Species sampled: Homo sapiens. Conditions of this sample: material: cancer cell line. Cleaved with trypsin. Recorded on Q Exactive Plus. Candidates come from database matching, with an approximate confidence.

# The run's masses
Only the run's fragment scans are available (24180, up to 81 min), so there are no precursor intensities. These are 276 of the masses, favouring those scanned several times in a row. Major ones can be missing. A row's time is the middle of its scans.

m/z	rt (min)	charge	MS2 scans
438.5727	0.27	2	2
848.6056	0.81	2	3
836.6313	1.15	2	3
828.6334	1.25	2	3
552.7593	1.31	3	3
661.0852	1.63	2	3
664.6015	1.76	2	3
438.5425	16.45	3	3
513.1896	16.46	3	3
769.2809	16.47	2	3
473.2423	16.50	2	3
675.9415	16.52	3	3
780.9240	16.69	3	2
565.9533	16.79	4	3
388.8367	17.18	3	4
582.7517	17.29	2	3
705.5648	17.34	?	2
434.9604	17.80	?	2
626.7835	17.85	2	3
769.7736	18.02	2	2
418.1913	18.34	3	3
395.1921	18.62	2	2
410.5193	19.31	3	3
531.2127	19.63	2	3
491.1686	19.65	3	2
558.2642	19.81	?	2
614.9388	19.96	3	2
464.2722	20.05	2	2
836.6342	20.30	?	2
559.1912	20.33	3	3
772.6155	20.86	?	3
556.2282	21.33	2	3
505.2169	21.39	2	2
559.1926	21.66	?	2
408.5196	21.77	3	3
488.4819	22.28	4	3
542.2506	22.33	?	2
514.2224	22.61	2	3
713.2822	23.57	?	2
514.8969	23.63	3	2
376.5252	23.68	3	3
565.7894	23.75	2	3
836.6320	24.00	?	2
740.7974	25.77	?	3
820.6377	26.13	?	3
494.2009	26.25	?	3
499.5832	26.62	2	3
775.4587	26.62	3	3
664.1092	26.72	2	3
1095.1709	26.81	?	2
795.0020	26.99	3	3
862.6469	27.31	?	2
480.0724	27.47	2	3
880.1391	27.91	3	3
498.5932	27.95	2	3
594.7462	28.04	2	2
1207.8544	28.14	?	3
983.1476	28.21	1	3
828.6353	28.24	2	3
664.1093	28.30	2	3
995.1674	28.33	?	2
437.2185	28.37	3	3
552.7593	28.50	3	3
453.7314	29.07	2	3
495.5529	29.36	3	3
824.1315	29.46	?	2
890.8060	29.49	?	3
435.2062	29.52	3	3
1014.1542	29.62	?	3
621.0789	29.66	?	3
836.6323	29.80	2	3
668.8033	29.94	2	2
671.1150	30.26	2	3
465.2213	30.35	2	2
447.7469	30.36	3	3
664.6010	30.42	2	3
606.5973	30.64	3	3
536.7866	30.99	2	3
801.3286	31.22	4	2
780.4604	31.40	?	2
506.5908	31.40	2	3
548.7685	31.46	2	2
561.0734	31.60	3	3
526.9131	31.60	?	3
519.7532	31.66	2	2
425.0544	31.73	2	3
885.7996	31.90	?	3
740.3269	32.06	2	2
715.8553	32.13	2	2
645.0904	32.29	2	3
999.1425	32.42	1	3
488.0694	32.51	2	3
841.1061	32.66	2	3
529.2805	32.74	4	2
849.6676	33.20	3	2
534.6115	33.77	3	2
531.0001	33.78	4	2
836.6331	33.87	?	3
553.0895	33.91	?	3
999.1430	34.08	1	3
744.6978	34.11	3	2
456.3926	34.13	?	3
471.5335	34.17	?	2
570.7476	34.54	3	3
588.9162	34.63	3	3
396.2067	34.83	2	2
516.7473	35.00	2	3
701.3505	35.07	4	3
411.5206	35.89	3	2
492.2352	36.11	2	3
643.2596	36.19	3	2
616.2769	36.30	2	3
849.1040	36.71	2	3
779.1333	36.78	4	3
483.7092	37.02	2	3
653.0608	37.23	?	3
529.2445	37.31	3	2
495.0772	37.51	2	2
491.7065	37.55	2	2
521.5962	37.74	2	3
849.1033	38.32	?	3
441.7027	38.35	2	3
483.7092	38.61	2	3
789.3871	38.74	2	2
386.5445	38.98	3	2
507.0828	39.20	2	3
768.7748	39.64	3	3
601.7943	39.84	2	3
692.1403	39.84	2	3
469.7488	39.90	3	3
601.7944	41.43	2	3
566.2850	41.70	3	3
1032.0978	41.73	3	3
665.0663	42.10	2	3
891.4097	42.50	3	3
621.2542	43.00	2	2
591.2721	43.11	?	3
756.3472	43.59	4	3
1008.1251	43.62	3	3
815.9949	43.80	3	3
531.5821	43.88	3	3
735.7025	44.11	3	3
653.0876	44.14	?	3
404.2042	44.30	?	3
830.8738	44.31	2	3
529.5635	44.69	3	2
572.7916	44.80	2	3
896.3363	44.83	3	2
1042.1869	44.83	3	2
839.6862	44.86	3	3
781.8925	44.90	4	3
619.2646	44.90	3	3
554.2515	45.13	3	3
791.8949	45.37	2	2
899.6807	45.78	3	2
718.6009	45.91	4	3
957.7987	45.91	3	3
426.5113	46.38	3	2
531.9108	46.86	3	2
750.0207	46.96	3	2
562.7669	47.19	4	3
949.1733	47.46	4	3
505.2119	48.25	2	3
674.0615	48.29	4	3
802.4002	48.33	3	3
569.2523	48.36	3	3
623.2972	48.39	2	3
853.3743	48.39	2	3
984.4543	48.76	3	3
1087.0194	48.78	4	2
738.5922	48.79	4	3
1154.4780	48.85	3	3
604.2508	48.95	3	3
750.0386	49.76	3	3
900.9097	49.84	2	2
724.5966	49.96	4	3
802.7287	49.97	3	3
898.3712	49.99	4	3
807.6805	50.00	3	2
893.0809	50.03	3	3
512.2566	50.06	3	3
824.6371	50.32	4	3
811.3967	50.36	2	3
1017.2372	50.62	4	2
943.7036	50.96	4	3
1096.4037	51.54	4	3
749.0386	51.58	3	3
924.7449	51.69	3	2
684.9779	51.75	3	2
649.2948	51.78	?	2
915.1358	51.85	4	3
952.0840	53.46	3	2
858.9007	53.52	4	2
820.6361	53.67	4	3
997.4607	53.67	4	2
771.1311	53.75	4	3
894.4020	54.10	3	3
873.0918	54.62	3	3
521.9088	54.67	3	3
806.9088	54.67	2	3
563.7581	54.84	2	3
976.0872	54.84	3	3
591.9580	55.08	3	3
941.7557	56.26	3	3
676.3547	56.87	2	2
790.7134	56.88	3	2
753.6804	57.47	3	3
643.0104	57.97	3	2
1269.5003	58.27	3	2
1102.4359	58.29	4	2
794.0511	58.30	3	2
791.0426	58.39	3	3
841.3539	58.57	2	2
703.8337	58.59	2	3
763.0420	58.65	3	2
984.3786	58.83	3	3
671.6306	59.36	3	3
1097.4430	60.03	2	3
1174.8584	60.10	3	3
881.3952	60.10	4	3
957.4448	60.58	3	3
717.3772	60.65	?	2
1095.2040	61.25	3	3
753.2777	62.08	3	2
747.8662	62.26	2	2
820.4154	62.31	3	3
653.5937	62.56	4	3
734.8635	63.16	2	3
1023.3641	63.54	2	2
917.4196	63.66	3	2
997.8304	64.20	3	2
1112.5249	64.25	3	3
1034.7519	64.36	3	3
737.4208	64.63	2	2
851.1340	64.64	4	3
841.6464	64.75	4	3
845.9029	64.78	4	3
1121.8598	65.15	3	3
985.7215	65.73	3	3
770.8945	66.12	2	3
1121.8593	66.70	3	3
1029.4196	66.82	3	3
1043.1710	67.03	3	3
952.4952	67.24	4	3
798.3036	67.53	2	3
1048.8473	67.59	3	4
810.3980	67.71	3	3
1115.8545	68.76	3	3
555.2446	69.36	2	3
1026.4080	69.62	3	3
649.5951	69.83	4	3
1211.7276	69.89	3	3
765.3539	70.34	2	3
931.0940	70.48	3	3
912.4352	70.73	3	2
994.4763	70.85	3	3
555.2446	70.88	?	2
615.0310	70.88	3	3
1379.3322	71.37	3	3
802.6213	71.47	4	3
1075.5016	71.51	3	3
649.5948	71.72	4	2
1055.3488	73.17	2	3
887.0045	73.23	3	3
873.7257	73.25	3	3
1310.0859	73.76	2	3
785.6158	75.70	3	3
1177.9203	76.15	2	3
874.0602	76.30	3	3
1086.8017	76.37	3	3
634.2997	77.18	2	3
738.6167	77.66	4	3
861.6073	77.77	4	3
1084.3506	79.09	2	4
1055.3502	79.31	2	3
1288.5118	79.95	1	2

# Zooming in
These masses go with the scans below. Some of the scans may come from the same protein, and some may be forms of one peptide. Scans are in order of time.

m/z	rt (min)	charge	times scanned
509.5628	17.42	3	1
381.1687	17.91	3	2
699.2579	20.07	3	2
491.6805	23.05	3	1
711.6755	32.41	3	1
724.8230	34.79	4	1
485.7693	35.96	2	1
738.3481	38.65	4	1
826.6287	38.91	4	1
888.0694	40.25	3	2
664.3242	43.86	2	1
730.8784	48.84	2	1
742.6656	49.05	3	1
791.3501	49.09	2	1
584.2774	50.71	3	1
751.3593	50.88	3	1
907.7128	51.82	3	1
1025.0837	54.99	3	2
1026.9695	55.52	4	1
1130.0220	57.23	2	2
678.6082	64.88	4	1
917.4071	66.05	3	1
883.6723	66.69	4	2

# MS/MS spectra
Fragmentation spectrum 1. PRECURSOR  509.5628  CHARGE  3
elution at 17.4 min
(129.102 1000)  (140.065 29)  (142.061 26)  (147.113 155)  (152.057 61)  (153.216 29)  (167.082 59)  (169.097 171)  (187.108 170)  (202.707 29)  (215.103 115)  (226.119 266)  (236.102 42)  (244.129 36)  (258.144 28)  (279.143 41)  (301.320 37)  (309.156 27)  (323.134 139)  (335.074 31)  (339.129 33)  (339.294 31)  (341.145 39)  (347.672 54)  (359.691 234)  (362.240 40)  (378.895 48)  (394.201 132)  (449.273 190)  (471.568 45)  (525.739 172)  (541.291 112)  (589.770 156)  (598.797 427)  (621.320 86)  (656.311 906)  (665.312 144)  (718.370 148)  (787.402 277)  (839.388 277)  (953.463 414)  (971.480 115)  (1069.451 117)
Putative peptide: VDDKPSS[Phospho]PGDSSKK, 98%
Matched peaks: 129.102 (y1-H2O); 147.113 (y1); 187.108 (a2); 215.103 (b2); 359.691 (y7++); 362.240 (y3); 394.201 (y8-H3PO4++); 449.273 (y4); 621.320 (y6); 665.312 (y13-H3PO4++); 718.370 (y7); 787.402 (y8-H3PO4); 971.480 (y10-H3PO4); 1069.451 (y10)

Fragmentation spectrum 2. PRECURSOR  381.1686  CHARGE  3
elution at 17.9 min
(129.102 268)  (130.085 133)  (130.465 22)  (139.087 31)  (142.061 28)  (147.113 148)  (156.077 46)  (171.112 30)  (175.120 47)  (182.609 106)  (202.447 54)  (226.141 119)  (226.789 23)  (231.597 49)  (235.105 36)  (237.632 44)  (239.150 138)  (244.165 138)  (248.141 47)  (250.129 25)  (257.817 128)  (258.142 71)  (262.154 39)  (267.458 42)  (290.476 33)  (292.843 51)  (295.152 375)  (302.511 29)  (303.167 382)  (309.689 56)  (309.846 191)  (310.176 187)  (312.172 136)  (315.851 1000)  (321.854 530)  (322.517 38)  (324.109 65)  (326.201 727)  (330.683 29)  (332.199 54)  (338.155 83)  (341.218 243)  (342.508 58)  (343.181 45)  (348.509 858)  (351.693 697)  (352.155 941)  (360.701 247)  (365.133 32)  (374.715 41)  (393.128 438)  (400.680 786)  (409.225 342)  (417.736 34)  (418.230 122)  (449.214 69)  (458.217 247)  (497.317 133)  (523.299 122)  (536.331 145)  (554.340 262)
Putative peptide: S[Phospho]RS[Phospho]PGRPPK, 99%
Matched peaks: 129.102 (y1-H2O); 130.085 (y1-NH3); 147.113 (y1); 171.112 (y3++); 244.165 (y2); 324.109 (b2); 326.201 (y6++); 341.218 (y3); 348.509 (p-H3PO4+++); 352.155 (b6-H3PO4++); 393.128 (b3-H3PO4); 400.680 (b7-H3PO4++); 497.317 (y4); 554.340 (y5)

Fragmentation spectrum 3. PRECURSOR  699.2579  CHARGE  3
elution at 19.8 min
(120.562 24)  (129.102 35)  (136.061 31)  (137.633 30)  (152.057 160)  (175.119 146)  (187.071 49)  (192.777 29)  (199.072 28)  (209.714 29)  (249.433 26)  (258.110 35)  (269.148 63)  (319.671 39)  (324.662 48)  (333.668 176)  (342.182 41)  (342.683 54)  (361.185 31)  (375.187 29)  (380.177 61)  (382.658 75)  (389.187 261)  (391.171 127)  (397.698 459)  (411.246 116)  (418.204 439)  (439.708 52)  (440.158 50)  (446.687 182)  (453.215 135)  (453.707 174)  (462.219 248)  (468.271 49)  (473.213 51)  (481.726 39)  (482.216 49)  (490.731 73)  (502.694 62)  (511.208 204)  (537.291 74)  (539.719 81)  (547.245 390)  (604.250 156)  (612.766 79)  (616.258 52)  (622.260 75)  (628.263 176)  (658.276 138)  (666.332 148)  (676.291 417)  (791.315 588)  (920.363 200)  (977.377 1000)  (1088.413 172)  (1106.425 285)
Putative peptide: RKGS[Phospho]GS[Phospho]EQEGEDEEGGER, 99%
Matched peaks: 175.119 (y1); 187.071 (EG internal); 258.110 (EQ internal); 361.185 (y3); 382.658 (b7-H3PO4++); 411.246 (b4-H3PO4); 418.204 (y4); 446.687 (b8-H3PO4++); 468.271 (b5-H3PO4); 511.208 (b9-H3PO4++); 539.719 (b10-H3PO4++); 547.245 (y5); 658.276 (y6-H2O); 676.291 (y6); 791.315 (y7); 920.363 (y8); 977.377 (y9); 1088.413 (y10-H2O); 1106.425 (y10)

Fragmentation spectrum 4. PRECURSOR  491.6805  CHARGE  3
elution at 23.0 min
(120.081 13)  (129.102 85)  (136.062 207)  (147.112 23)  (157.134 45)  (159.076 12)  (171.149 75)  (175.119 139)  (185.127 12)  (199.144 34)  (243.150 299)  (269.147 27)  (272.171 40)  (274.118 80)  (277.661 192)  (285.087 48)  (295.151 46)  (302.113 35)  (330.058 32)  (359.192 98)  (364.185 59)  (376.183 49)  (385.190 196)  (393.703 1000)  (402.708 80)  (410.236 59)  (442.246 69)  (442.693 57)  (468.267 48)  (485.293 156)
Putative peptide: none found

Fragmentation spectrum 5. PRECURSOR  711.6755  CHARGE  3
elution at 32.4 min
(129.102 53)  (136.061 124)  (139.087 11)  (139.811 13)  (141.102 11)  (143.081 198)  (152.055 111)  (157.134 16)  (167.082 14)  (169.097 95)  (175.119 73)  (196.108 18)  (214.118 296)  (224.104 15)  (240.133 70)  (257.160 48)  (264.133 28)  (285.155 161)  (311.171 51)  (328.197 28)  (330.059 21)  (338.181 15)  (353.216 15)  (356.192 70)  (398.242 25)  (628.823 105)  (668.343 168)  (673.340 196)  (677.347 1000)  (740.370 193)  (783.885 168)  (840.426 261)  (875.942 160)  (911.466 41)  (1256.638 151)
Putative peptide: AAAAALSGS[Phospho]PPQTEKPTHYR, 95%
Matched peaks: 143.081 (b2); 175.119 (y1); 196.108 (b3-H2O); 214.118 (b3); 257.160 (a4); 285.155 (b4); 328.197 (a5); 338.181 (y2); 356.192 (b5); 628.823 (y10++); 668.343 (y11-H2O++); 673.340 (y5); 677.347 (y11++); 740.370 (y13-H3PO4++); 783.885 (y14-H3PO4++); 840.426 (y15-H3PO4++); 875.942 (y16-H3PO4++); 911.466 (y17-H3PO4++); 1256.638 (y10)

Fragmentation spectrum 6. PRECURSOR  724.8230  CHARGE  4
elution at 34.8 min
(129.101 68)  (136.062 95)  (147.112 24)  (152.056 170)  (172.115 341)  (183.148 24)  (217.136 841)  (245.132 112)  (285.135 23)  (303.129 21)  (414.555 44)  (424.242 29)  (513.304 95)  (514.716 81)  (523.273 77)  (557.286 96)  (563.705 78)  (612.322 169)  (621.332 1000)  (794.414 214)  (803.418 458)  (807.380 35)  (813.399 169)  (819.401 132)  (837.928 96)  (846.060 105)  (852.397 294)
Putative peptide: MITNSLNHDS[Phospho]PPST[Phospho]PPRRPDTSTSK, 30% or MITNSLNHDS[Phospho]PPS[Phospho]TPPRRPDTSTSK, 10% or MITNS[Phospho]LNHDSPPST[Phospho]PPRRPDTSTSK, 5% or MIT[Phospho]NSLNHDSPPST[Phospho]PPRRPDTSTSK, 5%
Too few site-determining ions to place the modification firmly.
Matched peaks (first sequence): 129.101 (y1-H2O); 147.112 (y1); 217.136 (a2); 245.132 (b2); 303.129 (TNS internal); 414.555 (y11+++); 523.273 (y5); 612.322 (y11-H2O++); 621.332 (y11++); 803.418 (y15-H3PO4++); 852.397 (y15++)

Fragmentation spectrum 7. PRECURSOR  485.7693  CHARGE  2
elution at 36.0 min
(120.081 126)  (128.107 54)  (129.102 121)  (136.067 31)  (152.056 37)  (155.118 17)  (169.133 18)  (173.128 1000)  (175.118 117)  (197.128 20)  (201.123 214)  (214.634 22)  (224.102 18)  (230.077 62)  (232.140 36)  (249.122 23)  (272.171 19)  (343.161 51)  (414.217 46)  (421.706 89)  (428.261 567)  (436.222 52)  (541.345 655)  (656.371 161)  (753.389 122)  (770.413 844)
Putative peptide: unassigned

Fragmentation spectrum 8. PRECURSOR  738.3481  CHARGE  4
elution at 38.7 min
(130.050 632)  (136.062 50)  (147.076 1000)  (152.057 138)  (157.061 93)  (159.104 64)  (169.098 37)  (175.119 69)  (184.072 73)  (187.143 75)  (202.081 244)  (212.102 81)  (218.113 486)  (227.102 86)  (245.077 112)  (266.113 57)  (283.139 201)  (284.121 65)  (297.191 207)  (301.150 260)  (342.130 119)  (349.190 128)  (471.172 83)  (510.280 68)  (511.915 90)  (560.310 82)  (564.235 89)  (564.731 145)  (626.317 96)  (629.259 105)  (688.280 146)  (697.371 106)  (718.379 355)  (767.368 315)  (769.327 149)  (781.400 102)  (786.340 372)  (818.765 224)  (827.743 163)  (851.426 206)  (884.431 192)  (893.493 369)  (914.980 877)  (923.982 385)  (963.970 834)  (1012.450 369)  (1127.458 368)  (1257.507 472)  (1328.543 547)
Putative peptide: NSVAGSNPAKPGLGS[Phospho]PGRYS[Phospho]PVHGSQLR, 75% or NSVAGS[Phospho]NPAKPGLGSPGRYS[Phospho]PVHGSQLR, 15%
Too few site-determining ions to place the modification firmly.
Matched peaks (first sequence): 175.119 (y1); 184.072 (b2-H2O); 202.081 (b2); 283.139 (b3-H2O); 284.121 (b3-NH3); 297.191 (PAK internal); 301.150 (b3); 349.190 (y6++); 511.915 (y13+++); 560.310 (y5); 697.371 (y6); 718.379 (y13-H3PO4++); 767.368 (y13++); 893.493 (y8); 963.970 (y18-H3PO4++)

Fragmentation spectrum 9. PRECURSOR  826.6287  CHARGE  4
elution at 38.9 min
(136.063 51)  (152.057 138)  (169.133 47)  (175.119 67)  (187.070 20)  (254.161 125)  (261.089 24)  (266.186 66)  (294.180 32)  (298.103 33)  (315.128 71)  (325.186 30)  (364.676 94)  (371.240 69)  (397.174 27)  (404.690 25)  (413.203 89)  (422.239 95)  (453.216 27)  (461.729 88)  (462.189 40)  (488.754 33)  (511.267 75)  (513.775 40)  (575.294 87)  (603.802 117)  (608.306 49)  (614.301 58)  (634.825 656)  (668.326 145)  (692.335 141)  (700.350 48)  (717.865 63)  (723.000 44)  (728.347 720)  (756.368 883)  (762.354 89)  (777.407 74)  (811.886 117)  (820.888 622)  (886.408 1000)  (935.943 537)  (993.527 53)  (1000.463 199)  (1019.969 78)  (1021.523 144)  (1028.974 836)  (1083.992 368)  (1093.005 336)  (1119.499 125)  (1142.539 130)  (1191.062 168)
Putative peptide: RPQYS[Phospho]NPPVQGEVMEGADNQGAGEQGRPVR, 99%
Matched peaks: 175.119 (y1); 187.070 (GE internal); 254.161 (b2); 261.089 (ME internal); 294.180 (PPV internal); 315.128 (QGE internal); 325.186 (PVQ internal); 364.676 (b6-H3PO4++); 371.240 (y3); 413.203 (b7-H3PO4++); 422.239 (PPVQ internal); 461.729 (b8-H3PO4++); 462.189 (b7++); 511.267 (b9-H3PO4++); 513.775 (y10++); 575.294 (b10-H3PO4++); 603.802 (b11-H3PO4++); 608.306 (PPVQGE internal); 614.301 (b5-H3PO4); 634.825 (y12++); 668.326 (b12-H3PO4++); 692.335 (y13++); 717.865 (b13-H3PO4++); 728.347 (b6-H3PO4); 756.368 (y15++); 811.886 (y16-H2O++); 820.888 (y16++); 886.408 (y17++); 935.943 (y18++); 1000.463 (y19++); 1019.969 (y20-H2O++); 1021.523 (b9-H3PO4); 1028.974 (y20++); 1083.992 (y21-H2O++); 1093.005 (y21++); 1119.499 (b9); 1142.539 (y22++); 1191.062 (y23++)

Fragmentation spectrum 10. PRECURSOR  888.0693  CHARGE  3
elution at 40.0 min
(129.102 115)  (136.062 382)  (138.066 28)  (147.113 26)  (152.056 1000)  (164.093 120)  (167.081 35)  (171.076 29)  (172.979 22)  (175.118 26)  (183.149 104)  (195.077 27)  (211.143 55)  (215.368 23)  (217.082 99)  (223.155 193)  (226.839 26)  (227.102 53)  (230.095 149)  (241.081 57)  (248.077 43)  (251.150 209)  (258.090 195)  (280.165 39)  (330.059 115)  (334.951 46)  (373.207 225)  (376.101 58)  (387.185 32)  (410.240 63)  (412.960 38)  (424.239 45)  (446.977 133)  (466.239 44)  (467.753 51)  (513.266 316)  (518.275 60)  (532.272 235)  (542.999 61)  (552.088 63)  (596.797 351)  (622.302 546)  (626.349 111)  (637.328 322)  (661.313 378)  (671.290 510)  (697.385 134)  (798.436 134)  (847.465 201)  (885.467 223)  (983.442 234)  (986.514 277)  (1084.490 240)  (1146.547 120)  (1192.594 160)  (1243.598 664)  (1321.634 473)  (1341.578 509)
Putative peptide: HIKEEPLSEEEPC[Carbamidomethyl]TSTAIAS[Phospho]PEK, 99%
Matched peaks: 129.102 (y1-H2O); 147.113 (y1); 183.149 (PL-CO internal); 211.143 (PL internal); 217.082 (SE internal); 223.155 (a2); 227.102 (EP internal); 230.095 (PC[Carbamidomethyl]-CO internal); 251.150 (b2); 258.090 (PC[Carbamidomethyl] internal); 373.207 (y3); 387.185 (KEE internal); 424.239 (b7++); 467.753 (b8++); 513.266 (y5-H3PO4); 532.272 (b9++); 596.797 (b10++); 622.302 (y12-H3PO4++); 626.349 (y6-H3PO4); 637.328 (b5); 661.313 (b11++); 671.290 (y12++); 697.385 (y7-H3PO4); 798.436 (y8-H3PO4); 847.465 (b7); 885.467 (y9-H3PO4); 983.442 (y9); 986.514 (y10-H3PO4); 1084.490 (y10); 1146.547 (y11-H3PO4); 1243.598 (y12-H3PO4); 1321.634 (b11); 1341.578 (y12)

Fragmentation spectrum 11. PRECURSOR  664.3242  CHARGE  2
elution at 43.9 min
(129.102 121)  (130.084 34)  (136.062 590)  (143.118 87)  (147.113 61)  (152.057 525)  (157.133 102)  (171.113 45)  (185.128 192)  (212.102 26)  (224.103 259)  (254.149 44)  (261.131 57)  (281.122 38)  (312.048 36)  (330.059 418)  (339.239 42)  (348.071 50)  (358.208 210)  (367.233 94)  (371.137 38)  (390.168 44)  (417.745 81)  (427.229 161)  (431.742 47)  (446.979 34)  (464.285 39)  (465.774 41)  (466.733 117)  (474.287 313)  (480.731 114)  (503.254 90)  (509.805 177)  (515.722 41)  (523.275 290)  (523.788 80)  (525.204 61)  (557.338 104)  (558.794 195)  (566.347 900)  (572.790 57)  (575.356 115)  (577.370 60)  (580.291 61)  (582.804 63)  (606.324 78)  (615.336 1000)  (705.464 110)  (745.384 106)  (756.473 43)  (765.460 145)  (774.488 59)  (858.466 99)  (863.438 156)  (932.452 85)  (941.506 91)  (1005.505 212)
Putative peptide: IAIS[Phospho]PLKS[Phospho]PNK, 99%
Matched peaks: 129.102 (y1-H2O); 130.084 (y1-NH3); 147.113 (y1); 157.133 (a2); 185.128 (b2); 339.239 (PLK internal); 358.208 (y3); 367.233 (b4-H3PO4); 427.229 (y4-H3PO4); 464.285 (b5-H3PO4); 466.733 (y8-H3PO4++); 515.722 (y8++); 523.275 (y9-H3PO4++); 525.204 (y4); 558.794 (y10-H3PO4++); 577.370 (b6-H3PO4); 615.336 (p-H3PO4++); 705.464 (b7-H3PO4); 765.460 (y7-H3PO4); 863.438 (y7); 932.452 (y8-H3PO4)

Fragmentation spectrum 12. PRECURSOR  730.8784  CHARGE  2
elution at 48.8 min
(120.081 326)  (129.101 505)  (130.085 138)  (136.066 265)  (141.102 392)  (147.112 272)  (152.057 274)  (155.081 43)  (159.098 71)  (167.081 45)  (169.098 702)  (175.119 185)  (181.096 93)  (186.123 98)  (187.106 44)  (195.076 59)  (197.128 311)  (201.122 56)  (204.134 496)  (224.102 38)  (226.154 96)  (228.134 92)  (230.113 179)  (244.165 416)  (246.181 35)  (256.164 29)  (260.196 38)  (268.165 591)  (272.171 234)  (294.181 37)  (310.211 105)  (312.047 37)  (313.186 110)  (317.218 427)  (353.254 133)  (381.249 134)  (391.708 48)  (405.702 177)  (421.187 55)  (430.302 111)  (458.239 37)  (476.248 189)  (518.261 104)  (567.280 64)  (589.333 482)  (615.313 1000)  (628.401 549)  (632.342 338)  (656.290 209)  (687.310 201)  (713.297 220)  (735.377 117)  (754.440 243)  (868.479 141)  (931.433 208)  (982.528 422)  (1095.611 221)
Putative peptide: APVINNGS[Phospho]PTILGK, 99%
Matched peaks: 129.101 (y1-H2O); 130.085 (y1-NH3); 141.102 (a2); 147.112 (y1); 169.098 (b2); 186.123 (y2-H2O); 187.106 (y2-NH3); 197.128 (PV internal); 204.134 (y2); 228.134 (IN internal); 268.165 (b3); 310.211 (PVI internal); 317.218 (y3); 353.254 (a4); 381.249 (b4); 430.302 (y4); 628.401 (y6); 735.377 (b8-H3PO4); 754.440 (y8-H3PO4); 868.479 (y9-H3PO4); 982.528 (y10-H3PO4); 1095.611 (y11-H3PO4)

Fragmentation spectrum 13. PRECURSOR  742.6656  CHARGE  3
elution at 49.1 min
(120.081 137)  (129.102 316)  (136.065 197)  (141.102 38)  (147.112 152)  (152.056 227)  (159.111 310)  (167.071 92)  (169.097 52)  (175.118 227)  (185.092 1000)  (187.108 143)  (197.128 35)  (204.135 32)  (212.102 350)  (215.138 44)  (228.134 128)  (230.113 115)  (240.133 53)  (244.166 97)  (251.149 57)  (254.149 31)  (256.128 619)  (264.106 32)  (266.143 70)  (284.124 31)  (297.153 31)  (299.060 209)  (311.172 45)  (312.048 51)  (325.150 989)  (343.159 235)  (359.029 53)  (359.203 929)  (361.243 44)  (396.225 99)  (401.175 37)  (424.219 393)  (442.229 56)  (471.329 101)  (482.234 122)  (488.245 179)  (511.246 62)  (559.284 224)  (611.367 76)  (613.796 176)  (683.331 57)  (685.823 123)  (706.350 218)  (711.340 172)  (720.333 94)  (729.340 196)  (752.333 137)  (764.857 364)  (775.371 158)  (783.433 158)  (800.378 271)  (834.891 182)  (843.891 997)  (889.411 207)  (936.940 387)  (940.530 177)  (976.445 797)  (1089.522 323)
Putative peptide: [Acetyl]-AAASVSAASGSHLSNS[Phospho]FAEPSR, 99%
Matched peaks: 120.081 (Imm-F); 159.111 (SV-CO internal); 169.097 (SV-H2O internal); 175.118 (y1); 185.092 (b2); 187.108 (SV internal); 212.102 (AAS-H2O internal); 228.134 (a3); 230.113 (AAS internal); 251.149 (HL internal); 256.128 (b3); 325.150 (b4-H2O); 343.159 (b4); 359.203 (y3); 424.219 (b5-H2O); 442.229 (b5); 488.245 (y4); 511.246 (b6-H2O); 559.284 (y5); 613.796 (y11-H3PO4++); 685.823 (y13-H3PO4++); 706.350 (y6); 729.340 (y14-H3PO4++); 764.857 (y15-H3PO4++); 775.371 (y7-H3PO4); 800.378 (y16-H3PO4++); 843.891 (y17-H3PO4++); 889.411 (y8-H3PO4); 936.940 (y19-H3PO4++); 976.445 (y9-H3PO4); 1089.522 (y10-H3PO4)

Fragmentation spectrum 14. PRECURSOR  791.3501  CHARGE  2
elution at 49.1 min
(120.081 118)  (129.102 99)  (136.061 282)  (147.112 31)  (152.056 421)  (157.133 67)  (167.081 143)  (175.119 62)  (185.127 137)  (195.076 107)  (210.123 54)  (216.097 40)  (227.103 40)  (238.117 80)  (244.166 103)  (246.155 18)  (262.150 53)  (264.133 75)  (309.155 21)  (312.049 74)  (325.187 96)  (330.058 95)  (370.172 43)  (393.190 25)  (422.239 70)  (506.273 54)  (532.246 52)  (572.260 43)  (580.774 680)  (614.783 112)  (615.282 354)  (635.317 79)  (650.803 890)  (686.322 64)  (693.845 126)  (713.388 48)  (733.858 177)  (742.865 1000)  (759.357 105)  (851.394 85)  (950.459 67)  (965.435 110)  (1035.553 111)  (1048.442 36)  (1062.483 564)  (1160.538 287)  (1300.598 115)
Putative peptide: IAAS[Phospho]PPNTDELMSR, 99%
Matched peaks: 157.133 (a2); 175.119 (y1); 185.127 (b2); 262.150 (y2); 309.155 (PPN internal); 325.187 (b4-H3PO4); 393.190 (y3); 422.239 (b5-H3PO4); 506.273 (y4); 614.783 (y11-H3PO4++); 635.317 (y5); 851.394 (y7); 965.435 (y8); 1062.483 (y9)

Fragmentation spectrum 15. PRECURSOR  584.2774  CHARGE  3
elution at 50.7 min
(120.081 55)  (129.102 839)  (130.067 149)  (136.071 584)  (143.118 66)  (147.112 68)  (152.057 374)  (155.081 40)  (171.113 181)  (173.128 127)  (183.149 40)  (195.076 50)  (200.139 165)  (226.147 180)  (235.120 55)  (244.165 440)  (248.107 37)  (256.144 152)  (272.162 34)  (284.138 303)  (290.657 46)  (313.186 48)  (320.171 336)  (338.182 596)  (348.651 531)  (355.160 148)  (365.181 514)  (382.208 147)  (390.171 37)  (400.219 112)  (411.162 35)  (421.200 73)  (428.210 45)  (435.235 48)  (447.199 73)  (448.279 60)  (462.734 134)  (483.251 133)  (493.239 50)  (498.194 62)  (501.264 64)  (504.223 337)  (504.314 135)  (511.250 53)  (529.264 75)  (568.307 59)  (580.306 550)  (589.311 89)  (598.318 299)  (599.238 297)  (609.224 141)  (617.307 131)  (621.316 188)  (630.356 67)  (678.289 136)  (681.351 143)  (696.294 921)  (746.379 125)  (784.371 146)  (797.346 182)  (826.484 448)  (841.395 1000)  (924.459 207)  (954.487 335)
Putative peptide: SLHPWYGITPTSS[Phospho]PK, 98%
Matched peaks: 129.102 (y1-H2O); 143.118 (GI-CO internal); 147.112 (y1); 171.113 (GI internal); 173.128 (a2); 235.120 (HP internal); 244.165 (y2); 256.144 (PW-CO internal); 272.162 (GIT internal); 284.138 (PW internal); 313.186 (y3-H3PO4); 320.171 (b3-H2O); 338.182 (b3); 348.651 (y6++); 390.171 (y7-H2O++); 400.219 (y4-H3PO4); 411.162 (y3); 421.200 (b7++); 435.235 (b4); 447.199 (y8-NH3++); 498.194 (y4); 501.264 (y5-H3PO4); 504.223 (PWYG internal); 598.318 (y6-H3PO4); 599.238 (y5); 617.307 (PWYGI internal); 621.316 (b5); 678.289 (y6-H2O); 696.294 (y6); 784.371 (b6); 797.346 (y7); 841.395 (b7); 954.487 (b8)

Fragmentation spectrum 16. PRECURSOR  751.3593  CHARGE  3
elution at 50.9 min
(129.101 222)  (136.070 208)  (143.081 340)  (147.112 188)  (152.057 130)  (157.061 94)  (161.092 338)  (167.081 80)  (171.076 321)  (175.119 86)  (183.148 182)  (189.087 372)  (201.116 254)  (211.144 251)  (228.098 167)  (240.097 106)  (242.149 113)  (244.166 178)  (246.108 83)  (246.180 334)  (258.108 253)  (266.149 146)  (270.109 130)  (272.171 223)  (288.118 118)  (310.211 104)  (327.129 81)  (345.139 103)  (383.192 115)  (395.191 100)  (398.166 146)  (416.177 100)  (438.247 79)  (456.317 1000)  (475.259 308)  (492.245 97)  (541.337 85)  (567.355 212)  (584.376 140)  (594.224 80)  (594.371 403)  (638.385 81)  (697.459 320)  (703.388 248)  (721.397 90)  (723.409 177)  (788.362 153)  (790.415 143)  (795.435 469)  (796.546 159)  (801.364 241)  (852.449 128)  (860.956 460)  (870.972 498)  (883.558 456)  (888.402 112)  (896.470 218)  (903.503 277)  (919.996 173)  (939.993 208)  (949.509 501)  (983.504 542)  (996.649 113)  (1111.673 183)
Putative peptide: STSSAMSGS[Phospho]HQDLSVIQPIVK, 70% or STSSAMS[Phospho]GSHQDLSVIQPIVK, 30%
Too few site-determining ions to place the modification firmly.
Matched peaks (first sequence): 129.101 (y1-H2O); 147.112 (y1); 161.092 (a2); 171.076 (b2-H2O); 183.148 (PI-CO internal); 189.087 (b2); 211.144 (PI internal); 228.098 (SSA-H2O internal); 242.149 (IQ internal); 246.108 (SSA internal); 246.180 (y2); 258.108 (b3-H2O); 310.211 (PIV internal); 345.139 (b4-H2O); 416.177 (b5-H2O); 456.317 (y4); 584.376 (y5); 697.459 (y6); 723.409 (y13-H3PO4++); 795.435 (y15-H3PO4++); 860.956 (y16-H3PO4++); 883.558 (y8); 896.470 (y17-H3PO4++); 939.993 (y18-H3PO4++); 983.504 (y19-H3PO4++); 996.649 (y9); 1111.673 (y10)

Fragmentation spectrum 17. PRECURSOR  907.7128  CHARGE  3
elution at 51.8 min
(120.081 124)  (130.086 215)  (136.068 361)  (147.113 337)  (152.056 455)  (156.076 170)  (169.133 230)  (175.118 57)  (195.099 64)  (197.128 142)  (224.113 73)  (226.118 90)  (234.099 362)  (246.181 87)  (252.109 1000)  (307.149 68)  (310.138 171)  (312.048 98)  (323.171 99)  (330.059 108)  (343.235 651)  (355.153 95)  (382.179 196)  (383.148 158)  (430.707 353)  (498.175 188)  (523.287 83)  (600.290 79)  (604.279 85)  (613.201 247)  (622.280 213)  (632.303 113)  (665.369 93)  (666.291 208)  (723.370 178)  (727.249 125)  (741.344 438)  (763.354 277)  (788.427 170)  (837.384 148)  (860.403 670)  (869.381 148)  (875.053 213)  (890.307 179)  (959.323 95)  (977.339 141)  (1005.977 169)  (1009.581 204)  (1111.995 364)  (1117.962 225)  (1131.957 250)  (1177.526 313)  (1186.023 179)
Putative peptide: GGHMDDGGYSMNFNMSSS[Phospho]RGPLPVK, 35% or GGHMDDGGYSMNFNMSS[Phospho]SRGPLPVK, 30% or GGHMDDGGYSMNFNMS[Phospho]SSRGPLPVK, 25%
Too few site-determining ions to place the modification firmly.
Matched peaks (first sequence): 120.081 (Imm-F); 130.086 (y1-NH3); 147.113 (y1); 169.133 (PV-CO internal); 197.128 (PV internal); 224.113 (a3); 234.099 (b3-H2O); 246.181 (y2); 252.109 (b3); 343.235 (y3); 355.153 (a4); 383.148 (b4); 498.175 (b5); 613.201 (b6); 727.249 (b8); 741.344 (y13-H2O++); 875.053 (p-H3PO4+++); 890.307 (b9); 959.323 (b10-H2O); 977.339 (b10); 1005.977 (y19-H3PO4++); 1009.581 (y10-H3PO4)

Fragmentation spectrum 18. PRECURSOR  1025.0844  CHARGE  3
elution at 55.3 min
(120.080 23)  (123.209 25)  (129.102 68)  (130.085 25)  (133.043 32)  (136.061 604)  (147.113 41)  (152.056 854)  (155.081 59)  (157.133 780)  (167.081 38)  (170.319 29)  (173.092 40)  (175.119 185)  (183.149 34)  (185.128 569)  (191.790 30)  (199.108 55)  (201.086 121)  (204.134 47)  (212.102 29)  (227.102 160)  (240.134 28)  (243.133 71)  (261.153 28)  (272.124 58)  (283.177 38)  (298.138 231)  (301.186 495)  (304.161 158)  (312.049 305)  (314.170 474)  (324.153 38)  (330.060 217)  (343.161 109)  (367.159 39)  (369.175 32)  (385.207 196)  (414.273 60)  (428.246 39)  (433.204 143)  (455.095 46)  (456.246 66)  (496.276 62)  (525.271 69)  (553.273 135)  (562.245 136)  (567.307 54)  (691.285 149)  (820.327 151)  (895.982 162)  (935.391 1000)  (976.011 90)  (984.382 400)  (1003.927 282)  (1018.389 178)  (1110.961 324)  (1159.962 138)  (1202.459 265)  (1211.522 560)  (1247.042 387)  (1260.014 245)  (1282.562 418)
Putative peptide: ALEAASLSQHPPSLC[Carbamidomethyl]IS[Phospho]DS[Phospho]EEEEEER, 75% or ALEAASLSQHPPS[Phospho]LC[Carbamidomethyl]ISDS[Phospho]EEEEEER, 10%
Too few site-determining ions to place the modification firmly.
Matched peaks (first sequence): 133.043 (Imm-C(cam)); 157.133 (a2); 175.119 (y1); 185.128 (b2); 272.124 (EAA internal); 304.161 (y2); 314.170 (b3); 385.207 (b4); 433.204 (y3); 456.246 (b5); 525.271 (b6-H2O); 562.245 (y4); 691.285 (y5); 820.327 (y6); 984.382 (y16-H3PO4++); 1018.389 (y8-H3PO4)

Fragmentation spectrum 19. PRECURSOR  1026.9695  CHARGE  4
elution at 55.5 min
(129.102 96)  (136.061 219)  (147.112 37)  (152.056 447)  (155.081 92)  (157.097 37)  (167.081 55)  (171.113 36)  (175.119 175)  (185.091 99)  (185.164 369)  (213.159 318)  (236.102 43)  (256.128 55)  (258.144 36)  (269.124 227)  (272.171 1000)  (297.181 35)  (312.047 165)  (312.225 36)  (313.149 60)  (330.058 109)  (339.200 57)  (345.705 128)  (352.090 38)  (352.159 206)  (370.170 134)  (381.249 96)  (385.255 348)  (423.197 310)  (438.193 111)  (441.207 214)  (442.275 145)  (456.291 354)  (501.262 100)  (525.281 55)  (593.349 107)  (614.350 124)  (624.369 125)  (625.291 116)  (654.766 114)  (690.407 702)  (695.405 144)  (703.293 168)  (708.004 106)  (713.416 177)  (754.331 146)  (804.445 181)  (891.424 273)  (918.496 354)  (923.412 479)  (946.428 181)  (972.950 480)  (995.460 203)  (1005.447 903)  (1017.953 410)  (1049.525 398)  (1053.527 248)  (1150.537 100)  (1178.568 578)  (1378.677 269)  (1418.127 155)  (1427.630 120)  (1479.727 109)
Putative peptide: IVVGSSVAPGNTAPS[Phospho]PSSPTS[Phospho]PTSDATTSLEMNNPHAIPR, 15% or IVVGSSVAPGNTAPS[Phospho]PSS[Phospho]PTSPTSDATTSLEMNNPHAIPR, 10% or IVVGSSVAPGNTAPSPSS[Phospho]PTS[Phospho]PTSDATTSLEMNNPHAIPR, 10% or IVVGSSVAPGNTAPS[Phospho]PSSPTSPTS[Phospho]DATTSLEMNNPHAIPR, 10%
Too few site-determining ions to place the modification firmly.
Matched peaks (first sequence): 129.102 (VG-CO internal); 155.081 (PG internal); 157.097 (VG internal); 167.081 (PS-H2O internal); 171.113 (VA internal); 175.119 (y1); 185.091 (PS internal); 185.164 (a2); 213.159 (b2); 258.144 (SVA internal); 269.124 (PGN internal); 272.171 (y2); 297.181 (y5++); 312.225 (b3); 345.705 (y6++); 352.090 (S[Phospho]PS internal); 370.170 (PGNT internal); 385.255 (y3); 441.207 (PGNTA internal); 456.291 (y4); 593.349 (y5); 624.369 (b7-H2O); 690.407 (y6); 695.405 (b8-H2O); 713.416 (b8); 804.445 (y7); 918.496 (y8); 1049.525 (y9); 1178.568 (y10); 1378.677 (y12); 1427.630 (y27-H3PO4++); 1479.727 (y13)

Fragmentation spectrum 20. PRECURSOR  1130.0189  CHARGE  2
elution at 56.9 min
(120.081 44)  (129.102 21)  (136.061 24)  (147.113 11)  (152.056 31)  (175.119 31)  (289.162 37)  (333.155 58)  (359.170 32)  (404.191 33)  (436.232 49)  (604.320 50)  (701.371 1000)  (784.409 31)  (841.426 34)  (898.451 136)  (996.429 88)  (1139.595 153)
Putative peptide: FGQAATM[Oxidation]EGIGAIGGT[Phospho]PPAFNR, 99%
Matched peaks: 120.081 (Imm-F); 175.119 (y1); 289.162 (y2); 333.155 (b3); 404.191 (b4); 436.232 (y3); 604.320 (y5); 701.371 (y6); 784.409 (y7-H3PO4); 841.426 (y8-H3PO4); 898.451 (y9-H3PO4); 996.429 (y9); 1139.595 (y12-H3PO4)

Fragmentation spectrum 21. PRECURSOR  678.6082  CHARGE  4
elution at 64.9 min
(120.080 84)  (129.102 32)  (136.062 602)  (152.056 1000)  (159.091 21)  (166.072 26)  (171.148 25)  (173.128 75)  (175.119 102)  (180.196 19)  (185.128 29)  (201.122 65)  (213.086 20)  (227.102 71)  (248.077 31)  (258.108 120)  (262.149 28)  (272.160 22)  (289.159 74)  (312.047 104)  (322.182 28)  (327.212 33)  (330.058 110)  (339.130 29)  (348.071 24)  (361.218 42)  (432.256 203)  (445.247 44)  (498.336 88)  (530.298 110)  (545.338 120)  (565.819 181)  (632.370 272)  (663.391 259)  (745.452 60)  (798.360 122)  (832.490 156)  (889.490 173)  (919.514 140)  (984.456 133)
Putative peptide: VARPPAAPELGALGS[Phospho]PDLSSLSLAVSR, 98%
Matched peaks: 175.119 (y1); 262.149 (y2); 272.160 (SLA internal); 327.212 (b3); 361.218 (y3); 432.256 (y4); 445.247 (b9++); 530.298 (b11++); 545.338 (y5); 565.819 (b12++); 632.370 (y6); 663.391 (b7); 745.452 (y7); 832.490 (y8); 889.490 (b9); 919.514 (y9)

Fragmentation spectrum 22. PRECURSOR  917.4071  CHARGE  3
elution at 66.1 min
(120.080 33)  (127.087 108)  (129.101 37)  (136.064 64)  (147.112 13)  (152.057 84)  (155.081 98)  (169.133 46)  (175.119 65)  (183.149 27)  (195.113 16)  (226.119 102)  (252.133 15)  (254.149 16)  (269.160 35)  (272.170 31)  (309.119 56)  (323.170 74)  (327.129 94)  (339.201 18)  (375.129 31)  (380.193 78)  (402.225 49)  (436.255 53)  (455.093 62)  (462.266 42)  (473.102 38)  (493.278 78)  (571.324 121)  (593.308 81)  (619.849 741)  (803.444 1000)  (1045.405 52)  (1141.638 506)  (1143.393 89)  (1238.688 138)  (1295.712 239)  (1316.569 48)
Putative peptide: ESQMT[Phospho]PSHGGS[Phospho]PVGPPQLPIMSSLR, 55% or ES[Phospho]QMTPSHGGS[Phospho]PVGPPQLPIMSSLR, 15% or ESQMTPS[Phospho]HGGS[Phospho]PVGPPQLPIMSSLR, 5% or ESQMT[Phospho]PS[Phospho]HGGSPVGPPQLPIMSSLR, 5%
Too few site-determining ions to place the modification firmly.
Matched peaks (first sequence): 127.087 (GP-CO internal); 155.081 (GP internal); 175.119 (y1); 195.113 (PP internal); 226.119 (PQ internal); 252.133 (GPP internal); 254.149 (PVG internal); 323.170 (PPQ internal); 327.129 (b3-H2O); 339.201 (PQL internal); 380.193 (GPPQ internal); 402.225 (y7++); 436.255 (PPQL internal); 462.266 (y4); 571.324 (y10++); 593.308 (y5); 619.849 (y11++); 803.444 (y7); 1141.638 (y10); 1238.688 (y11); 1295.712 (y12)

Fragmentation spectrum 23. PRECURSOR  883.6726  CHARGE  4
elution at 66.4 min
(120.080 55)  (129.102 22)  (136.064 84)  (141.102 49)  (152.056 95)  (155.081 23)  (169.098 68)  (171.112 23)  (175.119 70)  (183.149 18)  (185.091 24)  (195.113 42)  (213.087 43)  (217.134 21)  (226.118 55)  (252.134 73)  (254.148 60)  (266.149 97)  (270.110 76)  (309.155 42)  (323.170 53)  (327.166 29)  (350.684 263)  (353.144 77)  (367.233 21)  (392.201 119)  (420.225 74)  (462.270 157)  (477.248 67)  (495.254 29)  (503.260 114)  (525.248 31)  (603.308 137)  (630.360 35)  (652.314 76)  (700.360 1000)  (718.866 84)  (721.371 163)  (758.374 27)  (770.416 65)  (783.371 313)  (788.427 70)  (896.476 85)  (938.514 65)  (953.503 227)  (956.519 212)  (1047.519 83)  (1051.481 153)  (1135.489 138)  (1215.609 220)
Putative peptide: GAMPPAPVPAGTPAPPGPATMMPDGTLGLT[Phospho]PPTTER, 90%
Matched peaks: 141.102 (PA-CO internal); 155.081 (PG internal); 169.098 (PA internal); 171.112 (LG internal); 175.119 (y1); 185.091 (PD-CO internal); 195.113 (PP internal); 213.087 (PD internal); 226.118 (PAG internal); 252.134 (PPG internal); 266.149 (PPA internal); 270.110 (PDG internal); 323.170 (APPG internal); 327.166 (PAGT internal); 350.684 (y6++); 392.201 (y7-H3PO4++); 420.225 (PAPPG internal); 462.270 (PPAPV internal); 477.248 (y9-H3PO4++); 495.254 (PAGTPA internal); 525.248 (b6); 603.308 (y5); 700.360 (y6); 718.866 (y14-H3PO4++); 721.371 (b8); 896.476 (y8-H3PO4); 953.503 (y9-H3PO4); 1047.519 (b12); 1051.481 (y9); 1215.609 (b14)

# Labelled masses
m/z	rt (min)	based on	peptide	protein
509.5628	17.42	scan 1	VDDKPSS[Phospho]PGDSSKK	CBX8
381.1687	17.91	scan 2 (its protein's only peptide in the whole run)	S[Phospho]RS[Phospho]PGRPPK	LBR (rests on one peptide)
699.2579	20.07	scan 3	RKGS[Phospho]GS[Phospho]EQEGEDEEGGER	CTR9
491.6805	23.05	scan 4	unknown	-
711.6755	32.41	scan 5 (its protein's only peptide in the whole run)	AAAAALSGS[Phospho]PPQTEKPTHYR	UNKL (rests on one peptide)
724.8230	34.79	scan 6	MITNSLNHDS[Phospho]PPST[Phospho]PPRRPDTSTSK (only a guess)	C19orf47, if the peptide is right
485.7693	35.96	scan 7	unknown	-
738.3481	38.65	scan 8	NSVAGSNPAKPGLGS[Phospho]PGRYS[Phospho]PVHGSQLR (site uncertain)	ANKLE2
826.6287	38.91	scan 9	RPQYS[Phospho]NPPVQGEVMEGADNQGAGEQGRPVR	YBX1
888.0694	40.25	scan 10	HIKEEPLSEEEPC[Carbamidomethyl]TSTAIAS[Phospho]PEK	NOP58
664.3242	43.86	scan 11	IAIS[Phospho]PLKS[Phospho]PNK	LIN54
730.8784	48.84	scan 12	APVINNGS[Phospho]PTILGK	MTA1
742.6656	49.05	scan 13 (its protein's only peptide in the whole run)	[Acetyl]-AAASVSAASGSHLSNS[Phospho]FAEPSR	CEP57 (rests on one peptide)
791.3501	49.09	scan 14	IAAS[Phospho]PPNTDELMSR	TAB2
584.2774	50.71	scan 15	SLHPWYGITPTSS[Phospho]PK	MICALL1
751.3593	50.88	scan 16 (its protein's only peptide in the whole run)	STSSAMSGS[Phospho]HQDLSVIQPIVK (site uncertain)	RAB3IP (rests on one peptide)
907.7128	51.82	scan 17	GGHMDDGGYSMNFNMSSS[Phospho]RGPLPVK (site uncertain)	RBMX (or a close relative)
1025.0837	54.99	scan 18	ALEAASLSQHPPSLC[Carbamidomethyl]IS[Phospho]DS[Phospho]EEEEEER (site uncertain)	RRP8
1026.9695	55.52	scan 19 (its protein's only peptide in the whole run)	IVVGSSVAPGNTAPS[Phospho]PSSPTS[Phospho]PTSDATTSLEMNNPHAIPR (only a guess)	NUMB, if the peptide is right (rests on one peptide)
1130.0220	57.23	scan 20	FGQAATM[Oxidation]EGIGAIGGT[Phospho]PPAFNR	NONO
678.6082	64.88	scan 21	VARPPAAPELGALGS[Phospho]PDLSSLSLAVSR	RELB
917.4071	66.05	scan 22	ESQMT[Phospho]PSHGGS[Phospho]PVGPPQLPIMSSLR (uncertain)	BRPF1, if the peptide is right
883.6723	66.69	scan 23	GAMPPAPVPAGTPAPPGPATMMPDGTLGLT[Phospho]PPTTER	NONO

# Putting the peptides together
- Scans 20 and 23: 2 peptides of Non-POU domain-containing octamer-binding protein (NONO, Q15233). These scans cover residues 399-456 of its 471 residues.